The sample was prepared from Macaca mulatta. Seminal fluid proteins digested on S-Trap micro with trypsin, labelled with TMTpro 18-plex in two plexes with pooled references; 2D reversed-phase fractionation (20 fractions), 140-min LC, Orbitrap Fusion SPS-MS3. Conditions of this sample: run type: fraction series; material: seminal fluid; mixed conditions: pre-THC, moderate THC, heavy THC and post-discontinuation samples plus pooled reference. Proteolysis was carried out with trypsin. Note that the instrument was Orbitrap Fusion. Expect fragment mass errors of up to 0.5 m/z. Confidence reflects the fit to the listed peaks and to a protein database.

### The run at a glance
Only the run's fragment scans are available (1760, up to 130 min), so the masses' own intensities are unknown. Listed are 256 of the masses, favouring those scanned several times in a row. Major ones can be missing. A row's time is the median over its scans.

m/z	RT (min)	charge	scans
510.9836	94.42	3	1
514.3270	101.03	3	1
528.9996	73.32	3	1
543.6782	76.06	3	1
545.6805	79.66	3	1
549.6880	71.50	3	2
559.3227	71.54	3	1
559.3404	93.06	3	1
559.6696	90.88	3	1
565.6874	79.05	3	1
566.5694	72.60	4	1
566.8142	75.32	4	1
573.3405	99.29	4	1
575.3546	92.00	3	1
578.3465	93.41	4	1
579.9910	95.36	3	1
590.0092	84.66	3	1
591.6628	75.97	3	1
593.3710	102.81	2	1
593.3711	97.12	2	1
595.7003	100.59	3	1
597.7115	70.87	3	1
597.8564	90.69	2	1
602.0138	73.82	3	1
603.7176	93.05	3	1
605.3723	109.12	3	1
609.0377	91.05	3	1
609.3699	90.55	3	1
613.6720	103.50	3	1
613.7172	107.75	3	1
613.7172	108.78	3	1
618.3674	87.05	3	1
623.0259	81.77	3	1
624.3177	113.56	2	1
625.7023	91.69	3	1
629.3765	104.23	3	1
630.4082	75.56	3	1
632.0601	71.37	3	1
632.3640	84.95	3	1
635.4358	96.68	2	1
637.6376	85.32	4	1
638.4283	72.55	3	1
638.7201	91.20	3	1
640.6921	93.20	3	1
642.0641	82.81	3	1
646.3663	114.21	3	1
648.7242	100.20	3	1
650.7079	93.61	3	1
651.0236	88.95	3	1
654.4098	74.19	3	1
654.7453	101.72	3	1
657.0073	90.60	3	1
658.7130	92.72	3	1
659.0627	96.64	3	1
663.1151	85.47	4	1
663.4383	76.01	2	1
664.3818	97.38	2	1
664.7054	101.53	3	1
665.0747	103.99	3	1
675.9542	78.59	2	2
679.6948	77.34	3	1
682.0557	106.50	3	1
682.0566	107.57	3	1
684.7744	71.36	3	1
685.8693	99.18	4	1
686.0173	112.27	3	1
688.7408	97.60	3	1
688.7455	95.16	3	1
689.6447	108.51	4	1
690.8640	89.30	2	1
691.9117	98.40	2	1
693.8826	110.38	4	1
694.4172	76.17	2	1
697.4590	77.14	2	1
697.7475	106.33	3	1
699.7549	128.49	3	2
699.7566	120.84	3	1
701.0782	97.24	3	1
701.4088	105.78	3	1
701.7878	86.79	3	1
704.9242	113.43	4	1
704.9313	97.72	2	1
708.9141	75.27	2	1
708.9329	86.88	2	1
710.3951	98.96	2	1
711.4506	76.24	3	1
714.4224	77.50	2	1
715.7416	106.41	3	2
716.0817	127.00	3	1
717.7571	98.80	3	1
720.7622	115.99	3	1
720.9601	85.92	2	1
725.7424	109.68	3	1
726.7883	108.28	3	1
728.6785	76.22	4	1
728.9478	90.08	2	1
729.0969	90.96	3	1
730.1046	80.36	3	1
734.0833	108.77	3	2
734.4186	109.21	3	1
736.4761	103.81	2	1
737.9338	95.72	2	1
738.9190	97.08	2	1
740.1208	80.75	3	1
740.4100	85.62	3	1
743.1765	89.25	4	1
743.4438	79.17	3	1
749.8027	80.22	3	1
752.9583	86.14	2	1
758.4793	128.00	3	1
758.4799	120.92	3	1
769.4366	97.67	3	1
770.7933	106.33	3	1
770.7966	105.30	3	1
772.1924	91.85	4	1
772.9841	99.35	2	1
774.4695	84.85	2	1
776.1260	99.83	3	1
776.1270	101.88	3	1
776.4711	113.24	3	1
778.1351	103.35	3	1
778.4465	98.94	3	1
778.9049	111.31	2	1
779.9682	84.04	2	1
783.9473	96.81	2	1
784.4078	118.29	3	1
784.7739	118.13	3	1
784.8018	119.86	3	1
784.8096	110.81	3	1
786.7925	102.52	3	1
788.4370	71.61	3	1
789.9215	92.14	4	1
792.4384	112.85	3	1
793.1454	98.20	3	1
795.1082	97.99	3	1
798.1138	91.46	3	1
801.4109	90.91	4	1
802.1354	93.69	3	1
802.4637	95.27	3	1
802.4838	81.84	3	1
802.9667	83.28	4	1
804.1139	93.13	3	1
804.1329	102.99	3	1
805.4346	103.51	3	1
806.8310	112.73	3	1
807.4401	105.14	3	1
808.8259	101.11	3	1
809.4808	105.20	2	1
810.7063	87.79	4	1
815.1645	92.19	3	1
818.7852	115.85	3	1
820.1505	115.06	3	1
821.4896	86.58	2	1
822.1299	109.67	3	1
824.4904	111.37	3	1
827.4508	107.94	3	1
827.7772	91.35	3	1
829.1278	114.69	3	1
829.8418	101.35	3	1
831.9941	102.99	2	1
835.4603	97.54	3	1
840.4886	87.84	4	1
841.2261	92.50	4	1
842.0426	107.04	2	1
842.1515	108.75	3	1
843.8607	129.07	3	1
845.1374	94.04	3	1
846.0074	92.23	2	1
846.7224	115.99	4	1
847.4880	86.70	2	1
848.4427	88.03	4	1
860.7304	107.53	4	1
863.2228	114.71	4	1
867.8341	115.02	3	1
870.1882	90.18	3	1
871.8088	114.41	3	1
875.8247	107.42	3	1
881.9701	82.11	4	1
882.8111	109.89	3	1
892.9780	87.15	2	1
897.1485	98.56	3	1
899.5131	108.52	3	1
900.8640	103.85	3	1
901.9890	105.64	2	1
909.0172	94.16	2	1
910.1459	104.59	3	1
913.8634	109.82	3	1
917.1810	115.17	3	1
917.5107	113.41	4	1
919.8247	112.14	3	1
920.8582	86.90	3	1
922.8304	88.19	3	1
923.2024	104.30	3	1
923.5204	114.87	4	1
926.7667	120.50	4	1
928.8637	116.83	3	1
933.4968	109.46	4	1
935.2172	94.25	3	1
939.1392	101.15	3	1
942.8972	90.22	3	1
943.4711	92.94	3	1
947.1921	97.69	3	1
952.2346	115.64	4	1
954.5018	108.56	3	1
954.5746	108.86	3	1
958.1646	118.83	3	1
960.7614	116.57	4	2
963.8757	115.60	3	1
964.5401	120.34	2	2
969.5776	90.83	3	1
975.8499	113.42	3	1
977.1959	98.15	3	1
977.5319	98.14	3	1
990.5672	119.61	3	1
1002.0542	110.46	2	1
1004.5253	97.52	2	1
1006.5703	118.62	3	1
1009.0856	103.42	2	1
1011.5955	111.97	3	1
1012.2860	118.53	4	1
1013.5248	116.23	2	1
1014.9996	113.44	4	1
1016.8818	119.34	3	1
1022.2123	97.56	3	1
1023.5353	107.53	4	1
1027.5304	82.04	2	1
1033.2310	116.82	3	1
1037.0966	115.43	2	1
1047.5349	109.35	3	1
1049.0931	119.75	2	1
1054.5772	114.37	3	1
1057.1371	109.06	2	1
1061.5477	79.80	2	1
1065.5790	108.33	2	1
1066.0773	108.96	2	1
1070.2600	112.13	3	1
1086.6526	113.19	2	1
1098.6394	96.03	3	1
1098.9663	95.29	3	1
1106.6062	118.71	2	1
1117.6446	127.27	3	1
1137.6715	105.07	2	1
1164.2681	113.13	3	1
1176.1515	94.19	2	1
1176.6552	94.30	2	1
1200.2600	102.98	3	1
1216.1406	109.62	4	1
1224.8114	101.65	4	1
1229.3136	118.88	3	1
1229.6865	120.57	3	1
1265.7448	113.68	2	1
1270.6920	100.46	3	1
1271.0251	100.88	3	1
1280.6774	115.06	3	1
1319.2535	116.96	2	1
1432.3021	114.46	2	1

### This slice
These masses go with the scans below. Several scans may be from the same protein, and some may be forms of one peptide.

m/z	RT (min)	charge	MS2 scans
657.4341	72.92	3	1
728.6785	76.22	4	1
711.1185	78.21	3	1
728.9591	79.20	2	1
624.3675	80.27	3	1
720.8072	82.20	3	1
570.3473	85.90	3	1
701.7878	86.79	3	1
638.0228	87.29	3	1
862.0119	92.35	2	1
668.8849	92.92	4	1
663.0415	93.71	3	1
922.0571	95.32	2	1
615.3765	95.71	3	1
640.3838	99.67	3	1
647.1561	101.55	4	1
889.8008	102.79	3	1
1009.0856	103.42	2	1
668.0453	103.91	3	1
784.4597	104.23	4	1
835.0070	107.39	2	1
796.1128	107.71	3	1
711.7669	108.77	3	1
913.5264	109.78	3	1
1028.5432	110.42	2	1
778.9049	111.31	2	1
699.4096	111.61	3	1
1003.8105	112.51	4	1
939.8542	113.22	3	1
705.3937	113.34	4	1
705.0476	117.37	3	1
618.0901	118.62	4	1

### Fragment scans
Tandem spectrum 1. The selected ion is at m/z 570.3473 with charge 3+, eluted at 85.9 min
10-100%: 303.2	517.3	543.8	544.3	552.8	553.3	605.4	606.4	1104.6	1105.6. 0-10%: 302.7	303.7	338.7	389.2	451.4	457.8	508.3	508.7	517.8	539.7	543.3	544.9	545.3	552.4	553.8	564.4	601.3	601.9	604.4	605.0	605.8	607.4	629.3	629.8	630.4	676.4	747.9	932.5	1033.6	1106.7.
Shortlist: {"[TMTpro]-IQLSWTAPGK[TMTpro]": "firm"}
Protein: VWFA domain-containing protein (LOC715292, F6Q2F7)
Annotation:
ion	m/z
y_3^2+	303.2
y_4^2+	338.7
y_1	451.4
y_2	508.3
b_7-H2O^2+	543.8
b_7^2+	552.8
precursor-H2O^3+	564.4
y_3	605.4
y_4	676.4
b_5	932.5
b_6	1033.6
b_7	1104.6
b_7 iso1	1105.6

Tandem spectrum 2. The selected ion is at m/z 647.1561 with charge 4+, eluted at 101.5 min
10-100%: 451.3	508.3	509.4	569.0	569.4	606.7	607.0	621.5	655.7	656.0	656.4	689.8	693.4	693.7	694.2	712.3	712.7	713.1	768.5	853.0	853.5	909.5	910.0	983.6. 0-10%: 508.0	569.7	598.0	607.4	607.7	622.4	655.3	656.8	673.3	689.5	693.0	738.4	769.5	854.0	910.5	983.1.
Shortlist: {"[TMTpro]-K[TMTpro]ELELQIGNALFIGK[TMTpro]": "good"}
Protein: Alpha-1-antitrypsin (SERPINA7, F7DIN9)
Annotation:
ion	m/z
y_1	451.3
y_2	508.3
y_2 iso1	509.4
y_3	621.5
y_3 iso1	622.4
y_4	768.5
y_4 iso1	769.5
b_10^2+	853.0
b_11^2+	910.0
b_12^2+	983.1

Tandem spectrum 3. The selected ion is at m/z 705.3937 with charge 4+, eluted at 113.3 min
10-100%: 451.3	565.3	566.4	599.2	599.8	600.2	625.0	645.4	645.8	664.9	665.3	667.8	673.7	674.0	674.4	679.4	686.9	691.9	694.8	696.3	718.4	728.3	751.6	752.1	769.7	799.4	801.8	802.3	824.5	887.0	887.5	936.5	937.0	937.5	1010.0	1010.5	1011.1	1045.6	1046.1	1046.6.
Shortlist: {"[TMTpro]-HYLPLSSILDTLDVM[Oxidation]AYNK[TMTpro] picked at isotope +1": "firm"}
Protein: Beta-hexosaminidase (HEXA, F7GQ07)
Annotation:
ion	m/z
y_1	451.3
y_2	565.3
y_2 iso1	566.4
b_9^2+	664.9
b_3	718.4
y_3	728.3
y_4	799.4
y_11^2+	801.8
b_13^2+	887.0
b_14^2+	936.5
b_15^2+	1010.0
y_6	1045.6

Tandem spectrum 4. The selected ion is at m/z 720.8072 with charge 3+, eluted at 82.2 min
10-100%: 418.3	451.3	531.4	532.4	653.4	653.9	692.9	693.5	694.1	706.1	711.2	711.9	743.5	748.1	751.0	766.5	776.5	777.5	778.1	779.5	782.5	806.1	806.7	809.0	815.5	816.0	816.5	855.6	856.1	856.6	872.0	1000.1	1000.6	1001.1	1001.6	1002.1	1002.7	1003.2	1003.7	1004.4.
Shortlist: {"[TMTpro]-IIPNLPK[TMTpro]PEVK[TMTpro]": "firm"}
Protein: VWFA domain-containing protein (LOC715292, F6Q2F7)
Annotation:
ion	m/z
b_1	418.3
y_1	451.3
b_2	531.4
b_2 iso1	532.4
y_6^2+	653.4
b_7^2+	692.9
y_4	776.5
y_4 iso1	777.5
b_9^2+	806.1
y_9^2+	816.0
b_5 or b_10^2+	855.6
y_10^2+	872.0

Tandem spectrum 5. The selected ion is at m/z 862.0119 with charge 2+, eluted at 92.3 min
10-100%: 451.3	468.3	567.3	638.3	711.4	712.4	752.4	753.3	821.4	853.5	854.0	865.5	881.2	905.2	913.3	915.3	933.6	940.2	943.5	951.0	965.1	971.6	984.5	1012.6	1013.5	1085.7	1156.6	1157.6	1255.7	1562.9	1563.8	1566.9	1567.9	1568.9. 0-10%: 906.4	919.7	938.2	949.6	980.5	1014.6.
Shortlist: {"[TMTpro]-YVANIFPYK[TMTpro]": "fair", "[TMTpro]-YVANLFPYK[TMTpro]": "speculative"}
The sequence fits with Ile and with Leu.
Protein: inorganic diphosphatase (PPA2, F6PMS8)
Annotation for the leading candidate:
ion	m/z
y_1	451.3
b_1	468.3
b_2	567.3
b_3	638.3
y_3	711.4
y_3 iso1	712.4
b_4	752.4
b_4 iso1	753.3
b_5	865.5
y_5	971.6
b_6	1012.6
b_6 iso1	1013.5
y_6	1085.7
y_7	1156.6
y_8	1255.7

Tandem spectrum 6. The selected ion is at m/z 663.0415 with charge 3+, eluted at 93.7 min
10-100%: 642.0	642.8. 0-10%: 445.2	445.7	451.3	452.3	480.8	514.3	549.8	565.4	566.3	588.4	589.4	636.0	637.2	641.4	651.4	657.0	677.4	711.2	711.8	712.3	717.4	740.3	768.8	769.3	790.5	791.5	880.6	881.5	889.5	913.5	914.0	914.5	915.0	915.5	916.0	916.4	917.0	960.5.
Shortlist: {"[TMTpro]-LVAEEGGFAVVC[Carbamidomethyl]K[TMTpro]": "good"}
Protein: Lysine-specific demethylase 5B (KDM5B, F6VV26)
Annotation:
ion	m/z
y_1	451.3
y_1 iso1	452.3
b_3	588.4
b_3 iso1	589.4
y_9^2+	636.0
b_4	717.4
y_5	880.6
b_7	960.5

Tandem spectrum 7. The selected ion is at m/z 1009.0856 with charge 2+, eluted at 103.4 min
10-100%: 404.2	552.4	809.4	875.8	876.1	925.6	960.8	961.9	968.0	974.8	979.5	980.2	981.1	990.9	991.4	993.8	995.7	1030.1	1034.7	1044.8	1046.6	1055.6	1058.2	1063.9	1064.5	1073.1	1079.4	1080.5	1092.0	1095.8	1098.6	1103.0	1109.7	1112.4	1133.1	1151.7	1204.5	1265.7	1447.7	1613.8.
Shortlist: {"[TMTpro]-VWFELTQGSITK[TMTpro]": "firm"}
Protein: Multimerin-2 (MMRN2, F7H4X6)
Annotation:
ion	m/z
b_1	404.2
y_2	552.4
y_5	809.4
b_5	979.5
b_6	1080.5
y_8	1151.7
b_8	1265.7
b_10-H2O	1447.7
y_11	1613.8

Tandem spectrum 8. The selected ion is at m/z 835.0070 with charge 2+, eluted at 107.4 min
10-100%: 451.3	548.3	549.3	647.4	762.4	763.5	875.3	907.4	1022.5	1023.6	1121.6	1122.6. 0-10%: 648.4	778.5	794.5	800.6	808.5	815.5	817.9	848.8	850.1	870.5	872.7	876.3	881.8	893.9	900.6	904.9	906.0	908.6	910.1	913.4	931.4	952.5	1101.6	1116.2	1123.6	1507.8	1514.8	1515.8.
Shortlist: {"[TMTpro]-GWVDLFVPK[TMTpro]": "firm"}
Protein: Alpha-1-antitrypsin (SERPINA7, F7DIN9)
Annotation:
ion	m/z
y_1	451.3
y_2	548.3
y_2 iso1	549.3
b_3 or y_3	647.4
b_4	762.4
b_4 iso1	763.5
y_4	794.5
b_5	875.3
b_5 iso1	876.3
y_5	907.4
y_6 or b_6	1022.5
y_7 or b_7	1121.6

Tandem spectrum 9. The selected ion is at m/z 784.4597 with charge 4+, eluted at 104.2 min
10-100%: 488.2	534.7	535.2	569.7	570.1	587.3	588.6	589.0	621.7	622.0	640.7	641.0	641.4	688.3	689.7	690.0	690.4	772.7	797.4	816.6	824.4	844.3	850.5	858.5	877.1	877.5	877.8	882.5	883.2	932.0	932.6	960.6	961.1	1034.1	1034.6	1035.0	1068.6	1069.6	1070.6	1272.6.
Shortlist: {"[TMTpro]-K[TMTpro]TLIANDGTALGVGFPIGITVDPTR": "good"}
Protein: Low-density lipoprotein receptor-related protein 2 (LRP2, A0A5F8ALS4)
Annotation:
ion	m/z
y_4	488.2
y_10^2+	534.7
y_5-NH3	570.1
y_5	587.3
y_6	688.3
b_10^2+	797.4
y_8	858.5
b_12^2+	882.5
b_13^2+	932.0
b_14^2+	960.6
b_15^2+	1034.1
y_10	1068.6
y_10 iso1	1069.6
y_12	1272.6

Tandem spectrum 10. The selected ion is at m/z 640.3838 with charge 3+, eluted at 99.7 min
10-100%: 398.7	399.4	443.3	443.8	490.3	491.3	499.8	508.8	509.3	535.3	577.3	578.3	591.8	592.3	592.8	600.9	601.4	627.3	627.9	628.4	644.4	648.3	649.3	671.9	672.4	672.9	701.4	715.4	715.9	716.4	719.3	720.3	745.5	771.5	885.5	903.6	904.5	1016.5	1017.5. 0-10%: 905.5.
Shortlist: {"[TMTpro]-LLLTSAPSLAASPAFR": "good"}
Protein: Alpha-N-acetylglucosaminidase (NAGLU, A0A5F8AMJ9)
Annotation:
ion	m/z
y_4	490.3
y_4 iso1	491.3
y_10-H2O^2+	499.8
y_10^2+	508.8
b_8-H2O^2+ or y_11-H2O^2+	535.3
y_5	577.3
y_5 iso1	578.3
b_9-H2O^2+	591.8
b_9^2+	600.9
b_3	644.4
y_6	648.3
y_6 iso1	649.3
b_11^2+	671.9
y_7-H2O	701.4
b_12^2+	715.4
y_7	719.3
y_7 iso1	720.3
b_4	745.5
b_6-H2O	885.5
b_6	903.6
b_6 iso1	904.5
y_10	1016.5
y_10 iso1	1017.5

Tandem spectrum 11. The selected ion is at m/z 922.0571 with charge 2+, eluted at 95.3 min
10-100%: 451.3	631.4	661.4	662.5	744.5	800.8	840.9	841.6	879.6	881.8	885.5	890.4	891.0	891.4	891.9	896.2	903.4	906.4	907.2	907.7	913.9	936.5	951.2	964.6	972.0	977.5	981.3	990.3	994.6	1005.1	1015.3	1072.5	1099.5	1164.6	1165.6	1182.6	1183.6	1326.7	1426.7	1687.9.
Shortlist: {"[TMTpro]-LVNIYGSMPLK[TMTpro]": "firm"}
Protein: Exostosin-like 2 (EXTL2, A0A5F8AMM9)
Annotation:
ion	m/z
y_1	451.3
b_3	631.4
y_3	661.4
y_3 iso1	662.5
b_4	744.5
y_5	879.6
b_5-NH3	890.4
b_5	907.7
y_6	936.5
b_6	964.6
y_7	1099.5
b_8-H2O	1164.6
b_8	1182.6
b_8 iso1	1183.6
y_9	1326.7

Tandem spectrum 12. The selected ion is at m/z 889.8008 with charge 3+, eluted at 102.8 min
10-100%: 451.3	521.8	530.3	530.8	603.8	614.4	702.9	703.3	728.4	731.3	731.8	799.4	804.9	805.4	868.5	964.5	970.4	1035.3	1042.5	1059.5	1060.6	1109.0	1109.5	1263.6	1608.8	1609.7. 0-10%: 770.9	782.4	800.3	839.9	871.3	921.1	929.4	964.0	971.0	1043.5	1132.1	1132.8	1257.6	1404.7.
Shortlist: {"[TMTpro]-YSNIM[Oxidation]ISQFGFPYANYK[TMTpro]": "firm"}
Protein: Exostosin-like 2 (EXTL2, A0A5F8AMM9)
Annotation:
ion	m/z
y_1	451.3
y_6^2+	530.3
y_7^2+	603.8
y_2	614.4
b_9^2+	702.9
y_3	728.4
b_10^2+	731.3
b_4	782.4
y_4	799.4
y_4 iso1	800.3
b_11^2+	804.9
b_5	929.4
b_14^2+	970.4
b_6	1042.5
b_6 iso1	1043.5
y_6	1059.5
y_6 iso1	1060.6
b_16^2+	1109.0
b_8	1257.6
y_8	1263.6
b_9	1404.7
b_11	1608.8
b_11 iso1	1609.7

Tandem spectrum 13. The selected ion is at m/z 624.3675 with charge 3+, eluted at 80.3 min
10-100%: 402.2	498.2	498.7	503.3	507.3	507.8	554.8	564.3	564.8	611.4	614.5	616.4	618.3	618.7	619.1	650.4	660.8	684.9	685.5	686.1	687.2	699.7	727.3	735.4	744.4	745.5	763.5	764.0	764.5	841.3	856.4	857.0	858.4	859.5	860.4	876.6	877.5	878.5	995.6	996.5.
Shortlist: {"[TMTpro]-TLMILHNQITGIGR": "firm"}
Protein: Podocan (EGK_00776, G7MH64)
Annotation:
ion	m/z
y_4	402.2
y_9^2+	498.2
y_5	503.3
b_6^2+	507.3
y_10^2+	554.8
b_7^2+	564.3
y_11^2+	611.4
y_6	616.4
precursor-H2O^3+	618.7
b_3	650.4
b_9^2+	684.9
b_10^2+ or a_4	735.4
y_7	744.4
b_4	763.5
b_11^2+	764.0
y_8	858.4
y_8 iso1	859.5
b_5	876.6
b_5 iso1	877.5
y_9	995.6

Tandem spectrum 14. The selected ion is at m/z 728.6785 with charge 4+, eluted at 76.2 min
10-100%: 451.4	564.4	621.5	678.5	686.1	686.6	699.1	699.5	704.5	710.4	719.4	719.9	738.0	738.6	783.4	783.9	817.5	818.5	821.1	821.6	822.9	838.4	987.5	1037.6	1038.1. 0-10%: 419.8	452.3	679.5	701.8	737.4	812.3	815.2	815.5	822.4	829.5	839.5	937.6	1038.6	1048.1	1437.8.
Shortlist: {"[TMTpro]-ITANLPQK[TMTpro]PSGGTSIC[Carbamidomethyl]GGLK[TMTpro]": "good"}
Protein: VWFA domain-containing protein (LOC715292, F6Q2F7)
Annotation:
ion	m/z
y_5^2+	419.8
y_1	451.4
y_1 iso1	452.3
y_2	564.4
y_3	621.5
y_4	678.5
y_4 iso1	679.5
y_15^3+	699.1
b_4	704.5
y_12-H2O^2+	710.4
y_12^2+	719.4
b_8^2+	738.0
b_5	817.5
b_5 iso1	818.5
b_10-H2O^2+	821.1
y_5	838.4
y_5 iso1	839.5
b_13^2+	937.6
b_15^2+	1038.1
y_7	1038.6
y_15^2+	1048.1
y_12	1437.8

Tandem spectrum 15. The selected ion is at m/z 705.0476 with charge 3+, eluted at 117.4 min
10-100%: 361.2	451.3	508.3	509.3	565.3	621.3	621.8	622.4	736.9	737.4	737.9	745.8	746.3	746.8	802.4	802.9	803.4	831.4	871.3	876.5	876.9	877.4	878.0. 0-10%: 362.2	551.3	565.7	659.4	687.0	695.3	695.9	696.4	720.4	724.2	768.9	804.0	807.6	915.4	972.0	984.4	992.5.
Shortlist: {"[TMTpro]-GLAIFGEHLFFTDWR": "firm"}
Protein: Low-density lipoprotein receptor-related protein 2 (LRP2, A0A5F8ALS4)
Annotation:
ion	m/z
y_2	361.2
b_8^2+	565.3
b_9^2+	621.8
b_4	659.4
b_10^2+	695.3
y_5	724.2
b_11^2+	768.9
y_6	871.3
y_14^2+	876.5
b_13^2+	877.4
y_7	984.4
b_7	992.5

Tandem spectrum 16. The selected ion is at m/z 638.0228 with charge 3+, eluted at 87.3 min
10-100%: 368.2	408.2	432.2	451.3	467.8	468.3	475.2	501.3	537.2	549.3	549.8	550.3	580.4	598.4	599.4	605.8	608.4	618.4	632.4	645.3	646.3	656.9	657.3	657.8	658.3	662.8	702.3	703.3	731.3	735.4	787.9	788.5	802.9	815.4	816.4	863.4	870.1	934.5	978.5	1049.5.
Shortlist: {"[TMTpro]-MTVVQAYIGGIHYR": "firm"}
Protein: Calcium-transporting ATPase (EGK_01777, G7MEW0)
Annotation:
ion	m/z
a_1 or y_7^2+	408.2
b_6^2+	467.8
y_3	475.2
b_2	537.2
b_7^2+	549.3
b_8^2+	605.8
a_3	608.4
b_3-H2O	618.4
y_5	645.3
b_10^2+	662.8
y_6	702.3
y_6 iso1	703.3
b_4	735.4
b_12^2+	787.9
y_7	815.4
y_7 iso1	816.4
b_5	863.4
b_6	934.5
y_8	978.5
y_9	1049.5

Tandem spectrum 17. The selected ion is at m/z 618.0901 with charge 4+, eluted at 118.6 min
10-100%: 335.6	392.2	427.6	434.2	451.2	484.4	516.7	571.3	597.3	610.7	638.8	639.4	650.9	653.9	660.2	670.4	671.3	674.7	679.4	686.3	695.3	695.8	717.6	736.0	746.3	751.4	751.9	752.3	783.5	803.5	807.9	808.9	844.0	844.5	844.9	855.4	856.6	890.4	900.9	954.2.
Shortlist: {"[TMTpro]-GELSGHFEDLLLAIVHC[Carbamidomethyl]VR": "firm"}
Protein: Annexin (ANXA3, F6Z8Y2)
Annotation:
ion	m/z
y_5^2+	335.6
y_6^2+	392.2
y_3	434.2
y_8^2+	484.4
b_7^2+	516.7
y_4	571.3
y_10^2+	597.3
b_9^2+	638.8
y_5	670.4
y_5 iso1	671.3
b_10^2+	695.3
b_11^2+	751.9
y_6	783.5
b_12^2+	808.9
b_13^2+	844.0
y_15^2+	890.4
b_14^2+	900.9

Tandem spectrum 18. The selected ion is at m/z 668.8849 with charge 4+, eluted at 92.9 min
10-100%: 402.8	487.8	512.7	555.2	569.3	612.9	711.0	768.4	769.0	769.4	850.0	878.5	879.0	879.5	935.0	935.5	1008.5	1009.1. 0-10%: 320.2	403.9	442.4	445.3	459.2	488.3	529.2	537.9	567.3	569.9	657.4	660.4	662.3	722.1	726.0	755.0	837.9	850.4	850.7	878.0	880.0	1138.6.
Shortlist: {"[TMTpro]-HSQFIGYPITLFVEK[TMTpro]ER": "firm"}
Protein: Heat shock protein 90 alpha family class A member 1 (HSP90AA1, A0A5F8ARZ4)
Annotation:
ion	m/z
b_4^2+	402.8
b_1	442.4
b_5^2+	459.2
b_6^2+	487.8
y_10^3+	512.7
b_2	529.2
y_11^3+	567.3
b_7^2+	569.3
y_7^2+	612.9
b_3	657.4
y_9-H2O^2+	711.0
y_10^2+	768.4
y_11^2+	850.0
y_12^2+	878.5
y_13^2+	935.5
y_14^2+	1008.5

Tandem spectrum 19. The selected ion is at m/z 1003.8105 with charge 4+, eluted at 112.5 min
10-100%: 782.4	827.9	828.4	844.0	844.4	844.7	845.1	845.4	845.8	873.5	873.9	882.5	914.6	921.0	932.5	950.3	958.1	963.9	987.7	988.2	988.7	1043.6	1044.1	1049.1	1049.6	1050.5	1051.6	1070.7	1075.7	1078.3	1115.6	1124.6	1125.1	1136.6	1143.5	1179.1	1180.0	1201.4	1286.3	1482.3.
Shortlist: {"[TMTpro]-GK[TMTpro]SPDEVLESIYGLMEGK[TMTpro]DPATTGATK[TMTpro] picked at isotope +1": "fair"}
Protein: Tubulin polymerization promoting protein family member 2 (TPPP2, F7GL65), if the peptide is right
Annotation:
ion	m/z
y_6	882.5
y_13^2+	958.1
b_19^3+	988.2
b_14^2+	1049.6
y_8	1050.5
y_8 iso1	1051.6
b_5-H2O	1075.7
y_16^2+	1124.6
b_16^2+	1179.1

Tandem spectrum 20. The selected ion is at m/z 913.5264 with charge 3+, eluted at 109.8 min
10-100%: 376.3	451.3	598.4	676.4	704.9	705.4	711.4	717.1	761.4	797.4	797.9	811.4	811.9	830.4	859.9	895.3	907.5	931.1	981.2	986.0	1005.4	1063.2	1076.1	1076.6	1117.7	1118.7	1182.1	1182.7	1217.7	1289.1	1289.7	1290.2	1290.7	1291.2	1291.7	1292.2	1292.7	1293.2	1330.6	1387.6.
Shortlist: {"[TMTpro]-APDELWNSLGPHPIPVIFK[TMTpro]": "firm"}
Protein: Exostosin-like 2 (EXTL2, A0A5F8AMM9)
Annotation:
ion	m/z
b_1	376.3
y_1	451.3
y_2	598.4
y_9^2+	676.4
y_10^2+	704.9
y_3	711.4
y_11^2+	761.4
b_12^2+	811.4
b_5	830.4
b_13^2+	859.9
y_5	907.5
b_16-H2O^2+	1005.4
y_16^2+	1076.1
y_7	1117.7
y_7 iso1	1118.7
y_18^2+	1182.1
b_8	1217.7
b_9	1330.6
b_10	1387.6

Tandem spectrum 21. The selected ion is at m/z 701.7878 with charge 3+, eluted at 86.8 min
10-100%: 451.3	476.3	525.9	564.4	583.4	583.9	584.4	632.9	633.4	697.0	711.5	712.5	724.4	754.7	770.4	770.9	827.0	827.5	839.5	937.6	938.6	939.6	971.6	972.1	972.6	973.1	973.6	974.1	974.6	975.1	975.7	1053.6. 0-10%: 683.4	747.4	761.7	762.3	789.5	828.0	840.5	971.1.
Shortlist: {"[TMTpro]-K[TMTpro]LTVDVQFLK[TMTpro]": "firm"}
Protein: N-acylethanolamine-hydrolyzing acid amidase (NAAA, I0FLL8)
Annotation:
ion	m/z
y_1	451.3
b_3^2+	476.3
b_4^2+	525.9
y_2	564.4
b_5^2+	583.4
b_6^2+	632.9
b_7^2+	697.0
y_3	711.5
y_3 iso1	712.5
b_8^2+	770.4
b_9^2+	827.0
y_4	839.5
y_4 iso1	840.5
y_5	938.6
y_5 iso1	939.6
y_6	1053.6

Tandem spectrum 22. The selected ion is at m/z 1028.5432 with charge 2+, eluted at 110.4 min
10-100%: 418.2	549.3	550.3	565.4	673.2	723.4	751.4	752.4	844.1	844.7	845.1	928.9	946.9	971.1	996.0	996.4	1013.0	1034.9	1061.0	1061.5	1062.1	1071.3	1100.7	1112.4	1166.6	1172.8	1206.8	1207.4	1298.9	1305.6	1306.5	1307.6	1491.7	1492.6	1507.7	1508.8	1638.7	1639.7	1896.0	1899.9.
Shortlist: {"[TMTpro]-IFWPC[Carbamidomethyl]GLTIDYPNR": "good"}
Protein: Low-density lipoprotein receptor-related protein 2 (LRP2, A0A5F8ALS4)
Annotation:
ion	m/z
b_1	418.2
y_4	549.3
y_4 iso1	550.3
b_2	565.4
a_3	723.4
b_3	751.4
b_3 iso1	752.4
y_11	1305.6
y_11 iso1	1306.5
y_12	1491.7
b_10	1507.7
b_10 iso1	1508.8
y_13	1638.7

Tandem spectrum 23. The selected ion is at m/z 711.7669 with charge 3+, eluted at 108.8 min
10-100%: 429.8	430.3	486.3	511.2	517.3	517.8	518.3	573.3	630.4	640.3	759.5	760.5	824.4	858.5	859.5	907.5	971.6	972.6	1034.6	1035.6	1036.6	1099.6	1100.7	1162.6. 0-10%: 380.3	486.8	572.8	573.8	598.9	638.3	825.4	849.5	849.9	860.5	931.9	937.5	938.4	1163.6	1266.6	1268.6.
Shortlist: {"[TMTpro]-VLIEVLQPLIAEHQAR": "firm"}
Protein: Tryptophan--tRNA ligase, cytoplasmic (WARS1, F6QVM3)
Annotation:
ion	m/z
b_4^2+	380.3
b_5^2+	429.8
b_6^2+	486.3
y_4	511.2
b_2	517.3
y_9^2+	517.8
y_10-H2O^2+	572.8
b_8^2+	598.9
b_3	630.4
y_11^2+	638.3
y_5	640.3
b_4	759.5
b_4 iso1	760.5
y_7	824.4
y_7 iso1	825.4
b_5	858.5
b_5 iso1	859.5
y_8	937.5
y_9	1034.6
y_9 iso1	1035.6
b_7	1099.6
b_7 iso1	1100.7
y_10	1162.6
y_10 iso1	1163.6

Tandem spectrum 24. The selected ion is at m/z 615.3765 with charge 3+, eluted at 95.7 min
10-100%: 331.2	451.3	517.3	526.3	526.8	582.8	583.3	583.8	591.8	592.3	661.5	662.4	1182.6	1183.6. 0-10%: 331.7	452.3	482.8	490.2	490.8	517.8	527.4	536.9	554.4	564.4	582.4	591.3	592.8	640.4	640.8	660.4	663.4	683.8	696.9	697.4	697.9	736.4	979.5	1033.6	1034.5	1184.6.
Shortlist: {"[TMTpro]-LVNIYGSMPLK[TMTpro] picked at isotope +1": "good"}
Protein: Exostosin-like 2 (EXTL2, A0A5F8AMM9)
Annotation:
ion	m/z
y_3^2+	331.2
y_1	451.3
y_1 iso1	452.3
b_6^2+	482.8
b_2	517.3
b_7-H2O^2+ or b_7-NH3^2+	517.8
b_7^2+	526.3
y_2	564.4
b_8-H2O^2+	582.8
b_8^2+	591.8
b_9^2+	640.4
y_3	661.5
y_3 iso1	662.4
b_10^2+	696.9
b_7-H2O	1033.6
b_8	1182.6
b_8 iso1	1183.6

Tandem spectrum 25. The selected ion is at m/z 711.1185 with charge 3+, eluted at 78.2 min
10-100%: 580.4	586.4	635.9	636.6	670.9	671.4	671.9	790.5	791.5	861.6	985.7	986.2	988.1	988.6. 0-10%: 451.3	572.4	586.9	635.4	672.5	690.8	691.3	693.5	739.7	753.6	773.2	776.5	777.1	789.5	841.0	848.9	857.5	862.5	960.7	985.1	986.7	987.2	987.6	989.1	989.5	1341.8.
Shortlist: {"[TMTpro]-IK[TMTpro]SSFVAPLEK[TMTpro]": "firm"}
Protein: Serpin family F member 1 (SERPINF1, F6ZGR2)
Annotation:
ion	m/z
y_1	451.3
y_2	580.4
b_5^2+	586.4
b_6^2+	635.9
b_7^2+	671.4
y_3	693.5
b_9^2+	776.5
y_4	790.5
y_4 iso1	791.5
b_10^2+	841.0
y_10^2+	857.5
y_5	861.6
y_5 iso1	862.5
y_6	960.7
b_7	1341.8

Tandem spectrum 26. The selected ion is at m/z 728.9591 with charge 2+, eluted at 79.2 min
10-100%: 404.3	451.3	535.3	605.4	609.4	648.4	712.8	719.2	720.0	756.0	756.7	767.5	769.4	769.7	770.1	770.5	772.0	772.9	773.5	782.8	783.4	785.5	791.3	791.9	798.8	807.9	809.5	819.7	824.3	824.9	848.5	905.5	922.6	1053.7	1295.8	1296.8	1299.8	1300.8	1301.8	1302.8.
Shortlist: {"[TMTpro]-VMLSLGTK[TMTpro]": "firm"}
Protein: Alpha-1-antitrypsin (LOC701220, A0A5F8ANV5)
Annotation:
ion	m/z
b_1	404.3
y_1	451.3
b_2	535.3
y_3	609.4
b_3	648.4
precursor-H2O^2+	720.0
y_5	809.5
b_5	848.5
b_6	905.5
y_6	922.6
y_7	1053.7

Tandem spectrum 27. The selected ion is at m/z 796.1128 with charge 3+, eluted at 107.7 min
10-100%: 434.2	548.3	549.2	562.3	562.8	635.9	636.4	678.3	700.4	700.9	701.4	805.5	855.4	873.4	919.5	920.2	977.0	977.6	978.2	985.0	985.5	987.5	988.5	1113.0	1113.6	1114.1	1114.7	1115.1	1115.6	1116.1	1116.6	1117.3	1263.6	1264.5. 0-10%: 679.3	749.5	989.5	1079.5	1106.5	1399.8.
Shortlist: {"[TMTpro]-LK[TMTpro]SWFEPLVEDMQR": "firm"}
Protein: Apolipoprotein E (APOE, Q28502)
Annotation:
ion	m/z
y_3	434.2
y_4	549.2
b_4^2+	562.3
b_5^2+	635.9
y_5	678.3
b_6^2+	700.4
b_8^2+	805.5
b_9^2+	855.4
y_7-NH3	873.4
b_10^2+ or b_3-H2O	919.5
b_11^2+	977.0
y_13^2+	985.0
y_8	987.5
y_8 iso1	988.5
y_9	1116.6
y_10	1263.6
y_10 iso1	1264.5
b_6	1399.8

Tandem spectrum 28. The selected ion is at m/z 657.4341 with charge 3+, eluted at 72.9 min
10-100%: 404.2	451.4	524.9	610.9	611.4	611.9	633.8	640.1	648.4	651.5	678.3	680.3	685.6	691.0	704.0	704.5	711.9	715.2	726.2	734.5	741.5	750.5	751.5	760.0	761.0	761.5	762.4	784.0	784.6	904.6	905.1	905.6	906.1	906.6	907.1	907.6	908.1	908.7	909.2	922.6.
Shortlist: {"[TMTpro]-VVLK[TMTpro]GDVSLK[TMTpro]": "firm"}
Protein: Di-N-acetylchitobiase (EGK_21572, G8F195)
Annotation:
ion	m/z
b_1	404.2
y_1	451.4
b_4^2+	524.9
b_6^2+	610.9
y_3	651.5
y_7^2+	678.3
b_8^2+	704.0
y_8^2+	734.5
y_4	750.5
y_9^2+	784.0
y_6	922.6

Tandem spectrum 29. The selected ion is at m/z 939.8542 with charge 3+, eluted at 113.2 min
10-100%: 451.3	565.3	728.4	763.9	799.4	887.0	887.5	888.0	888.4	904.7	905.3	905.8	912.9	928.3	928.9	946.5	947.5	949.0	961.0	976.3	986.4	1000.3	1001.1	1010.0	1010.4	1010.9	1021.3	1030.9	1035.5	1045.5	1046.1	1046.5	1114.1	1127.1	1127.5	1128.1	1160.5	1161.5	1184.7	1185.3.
Shortlist: {"[TMTpro]-HYLPLSSILDTLDVM[Oxidation]AYNK[TMTpro]": "good"}
Protein: Beta-hexosaminidase (HEXA, F7GQ07)
Annotation:
ion	m/z
y_1	451.3
y_2	565.3
y_3	728.4
b_11-H2O^2+	763.9
y_4	799.4
b_13^2+	887.5
y_5	946.5
y_5 iso1	947.5
b_15^2+	1010.4
y_6	1045.5
b_17^2+	1127.5
y_7	1160.5

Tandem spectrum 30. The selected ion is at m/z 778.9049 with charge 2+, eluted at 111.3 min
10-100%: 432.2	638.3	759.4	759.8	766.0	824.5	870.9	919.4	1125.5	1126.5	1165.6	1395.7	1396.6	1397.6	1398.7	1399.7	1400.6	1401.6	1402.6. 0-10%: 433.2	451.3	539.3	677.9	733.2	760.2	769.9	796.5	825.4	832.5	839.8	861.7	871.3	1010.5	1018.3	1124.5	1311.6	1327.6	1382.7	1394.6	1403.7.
Shortlist: {"[TMTpro]-SFVWWDWAR": "firm"}
Protein: Alpha-N-acetylglucosaminidase (NAGLU, A0A5F8AMJ9)
Annotation:
ion	m/z
y_3	432.2
y_3 iso1	433.2
y_6-H2O^2+	451.3
b_2	539.3
b_3	638.3
y_5	733.2
precursor-H2O^2+	769.9
a_4	796.5
b_4	824.5
b_4 iso1	825.4
y_6	919.4
b_5	1010.5
y_7	1018.3
b_6	1125.5
b_6 iso1	1126.5
y_8	1165.6
b_7	1311.6
b_8	1382.7

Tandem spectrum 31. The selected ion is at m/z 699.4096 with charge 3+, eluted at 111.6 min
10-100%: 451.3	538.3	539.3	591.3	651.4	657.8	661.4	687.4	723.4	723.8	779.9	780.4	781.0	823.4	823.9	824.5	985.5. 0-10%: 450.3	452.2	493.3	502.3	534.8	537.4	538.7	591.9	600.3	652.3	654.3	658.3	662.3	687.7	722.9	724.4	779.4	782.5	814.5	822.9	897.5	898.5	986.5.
Shortlist: {"[TMTpro]-LGWPAGVTLDMISK[TMTpro]": "firm"}
Protein: Low-density lipoprotein receptor-related protein 2 (LRP2, A0A5F8ALS4)
Annotation:
ion	m/z
y_1	451.3
y_1 iso1	452.2
b_7^2+	493.3
b_8-H2O^2+	534.8
y_2	538.3
b_9-H2O^2+	591.3
b_9^2+	600.3
y_3	651.4
y_3 iso1	652.3
b_10^2+	657.8
b_3	661.4
b_3 iso1	662.3
b_11^2+	723.4
b_12^2+	779.9
y_4	782.5
b_13-H2O^2+	814.5
b_13^2+	823.4
y_5	897.5
b_7	985.5
b_7 iso1	986.5

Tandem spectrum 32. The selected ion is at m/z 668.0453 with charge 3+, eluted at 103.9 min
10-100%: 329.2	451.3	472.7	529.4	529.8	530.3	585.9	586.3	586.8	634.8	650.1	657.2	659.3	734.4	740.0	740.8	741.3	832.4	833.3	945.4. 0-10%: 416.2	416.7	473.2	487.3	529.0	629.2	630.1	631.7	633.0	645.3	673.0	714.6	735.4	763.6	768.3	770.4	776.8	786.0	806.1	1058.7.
Shortlist: {"[TMTpro]-MANIPLLLYPQDGPR": "good"}
Protein: Prosaposin (EGK_19750, G7N278)
Annotation:
ion	m/z
y_3	329.2
y_7^2+	416.7
y_8^2+	473.2
b_7^2+	529.4
b_8^2+	585.9
y_11^2+	634.8
b_4	734.4
b_4 iso1	735.4
y_7	832.4
y_7 iso1	833.3
y_8	945.4
y_9	1058.7

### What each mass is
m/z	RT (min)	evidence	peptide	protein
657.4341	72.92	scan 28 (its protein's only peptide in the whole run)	[TMTpro]-VVLK[TMTpro]GDVSLK[TMTpro]	Di-N-acetylchitobiase (G8F195) (rests on one peptide)
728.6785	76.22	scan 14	[TMTpro]-ITANLPQK[TMTpro]PSGGTSIC[Carbamidomethyl]GGLK[TMTpro]	VWFA domain-containing protein (F6Q2F7)
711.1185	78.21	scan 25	[TMTpro]-IK[TMTpro]SSFVAPLEK[TMTpro]	SERPINF1
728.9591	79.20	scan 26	[TMTpro]-VMLSLGTK[TMTpro]	Alpha-1-antitrypsin (A0A5F8ANV5)
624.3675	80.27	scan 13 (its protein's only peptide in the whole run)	[TMTpro]-TLMILHNQITGIGR	Podocan (G7MH64) (rests on one peptide)
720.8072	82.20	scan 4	[TMTpro]-IIPNLPK[TMTpro]PEVK[TMTpro]	VWFA domain-containing protein (F6Q2F7)
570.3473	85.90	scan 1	[TMTpro]-IQLSWTAPGK[TMTpro]	VWFA domain-containing protein (F6Q2F7)
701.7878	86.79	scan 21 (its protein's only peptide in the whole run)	[TMTpro]-K[TMTpro]LTVDVQFLK[TMTpro]	NAAA (rests on one peptide)
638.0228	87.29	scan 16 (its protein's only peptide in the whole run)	[TMTpro]-MTVVQAYIGGIHYR	Calcium-transporting ATPase (G7MEW0) (rests on one peptide)
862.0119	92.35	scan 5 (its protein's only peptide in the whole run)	[TMTpro]-YVANIFPYK[TMTpro] (I or L uncertain)	PPA2 (rests on one peptide)
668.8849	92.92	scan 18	[TMTpro]-HSQFIGYPITLFVEK[TMTpro]ER	HSP90AA1
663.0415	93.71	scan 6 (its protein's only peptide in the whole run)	[TMTpro]-LVAEEGGFAVVC[Carbamidomethyl]K[TMTpro]	KDM5B (rests on one peptide)
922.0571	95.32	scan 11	[TMTpro]-LVNIYGSMPLK[TMTpro]	EXTL2
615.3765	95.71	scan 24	[TMTpro]-LVNIYGSMPLK[TMTpro] picked at isotope +1	EXTL2
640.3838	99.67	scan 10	[TMTpro]-LLLTSAPSLAASPAFR	NAGLU
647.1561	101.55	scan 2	[TMTpro]-K[TMTpro]ELELQIGNALFIGK[TMTpro]	SERPINA7
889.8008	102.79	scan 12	[TMTpro]-YSNIM[Oxidation]ISQFGFPYANYK[TMTpro]	EXTL2
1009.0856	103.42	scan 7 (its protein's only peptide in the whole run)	[TMTpro]-VWFELTQGSITK[TMTpro]	MMRN2 (rests on one peptide)
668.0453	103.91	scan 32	[TMTpro]-MANIPLLLYPQDGPR	Prosaposin (G7N278)
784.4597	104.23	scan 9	[TMTpro]-K[TMTpro]TLIANDGTALGVGFPIGITVDPTR	LRP2
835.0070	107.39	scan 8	[TMTpro]-GWVDLFVPK[TMTpro]	SERPINA7
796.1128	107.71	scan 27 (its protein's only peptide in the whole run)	[TMTpro]-LK[TMTpro]SWFEPLVEDMQR	APOE (rests on one peptide)
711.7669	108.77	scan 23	[TMTpro]-VLIEVLQPLIAEHQAR	WARS1
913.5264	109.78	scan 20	[TMTpro]-APDELWNSLGPHPIPVIFK[TMTpro]	EXTL2
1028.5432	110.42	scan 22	[TMTpro]-IFWPC[Carbamidomethyl]GLTIDYPNR	LRP2
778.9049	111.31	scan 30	[TMTpro]-SFVWWDWAR	NAGLU
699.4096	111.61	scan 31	[TMTpro]-LGWPAGVTLDMISK[TMTpro]	LRP2
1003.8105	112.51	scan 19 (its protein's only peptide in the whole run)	[TMTpro]-GK[TMTpro]SPDEVLESIYGLMEGK[TMTpro]DPATTGATK[TMTpro] picked at isotope +1 (uncertain)	TPPP2, if the peptide is right (rests on one peptide)
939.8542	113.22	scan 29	[TMTpro]-HYLPLSSILDTLDVM[Oxidation]AYNK[TMTpro]	HEXA
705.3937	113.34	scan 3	[TMTpro]-HYLPLSSILDTLDVM[Oxidation]AYNK[TMTpro] picked at isotope +1	HEXA
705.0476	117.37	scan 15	[TMTpro]-GLAIFGEHLFFTDWR	LRP2
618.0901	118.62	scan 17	[TMTpro]-GELSGHFEDLLLAIVHC[Carbamidomethyl]VR	ANXA3

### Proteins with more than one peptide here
- Scans 1, 4 and 14: 3 peptides of VWFA domain-containing protein (LOC715292, F6Q2F7). These scans cover residues 415-434, 754-764 and 816-825 of its 944 residues.
- Scans 2 and 8: 2 peptides of Alpha-1-antitrypsin (SERPINA7, F7DIN9). These scans cover residues 124-138 and 299-307 of its 415 residues.
- Scans 9, 15, 22 and 31: 4 peptides of Low-density lipoprotein receptor-related protein 2 (LRP2, A0A5F8ALS4). These scans cover residues 556-569, 918-932, 1602-1615 and 1863-1887 of its 4660 residues.
- Scans 10 and 30: 2 peptides of Alpha-N-acetylglucosaminidase (NAGLU, A0A5F8AMJ9). These scans cover residues 141-149 and 542-557 of its 743 residues.
- Scans 11, 12, 20 and 24: 3 peptides of Exostosin-like 2 (EXTL2, A0A5F8AMM9). These scans cover residues 125-143 and 319-346 of its 349 residues.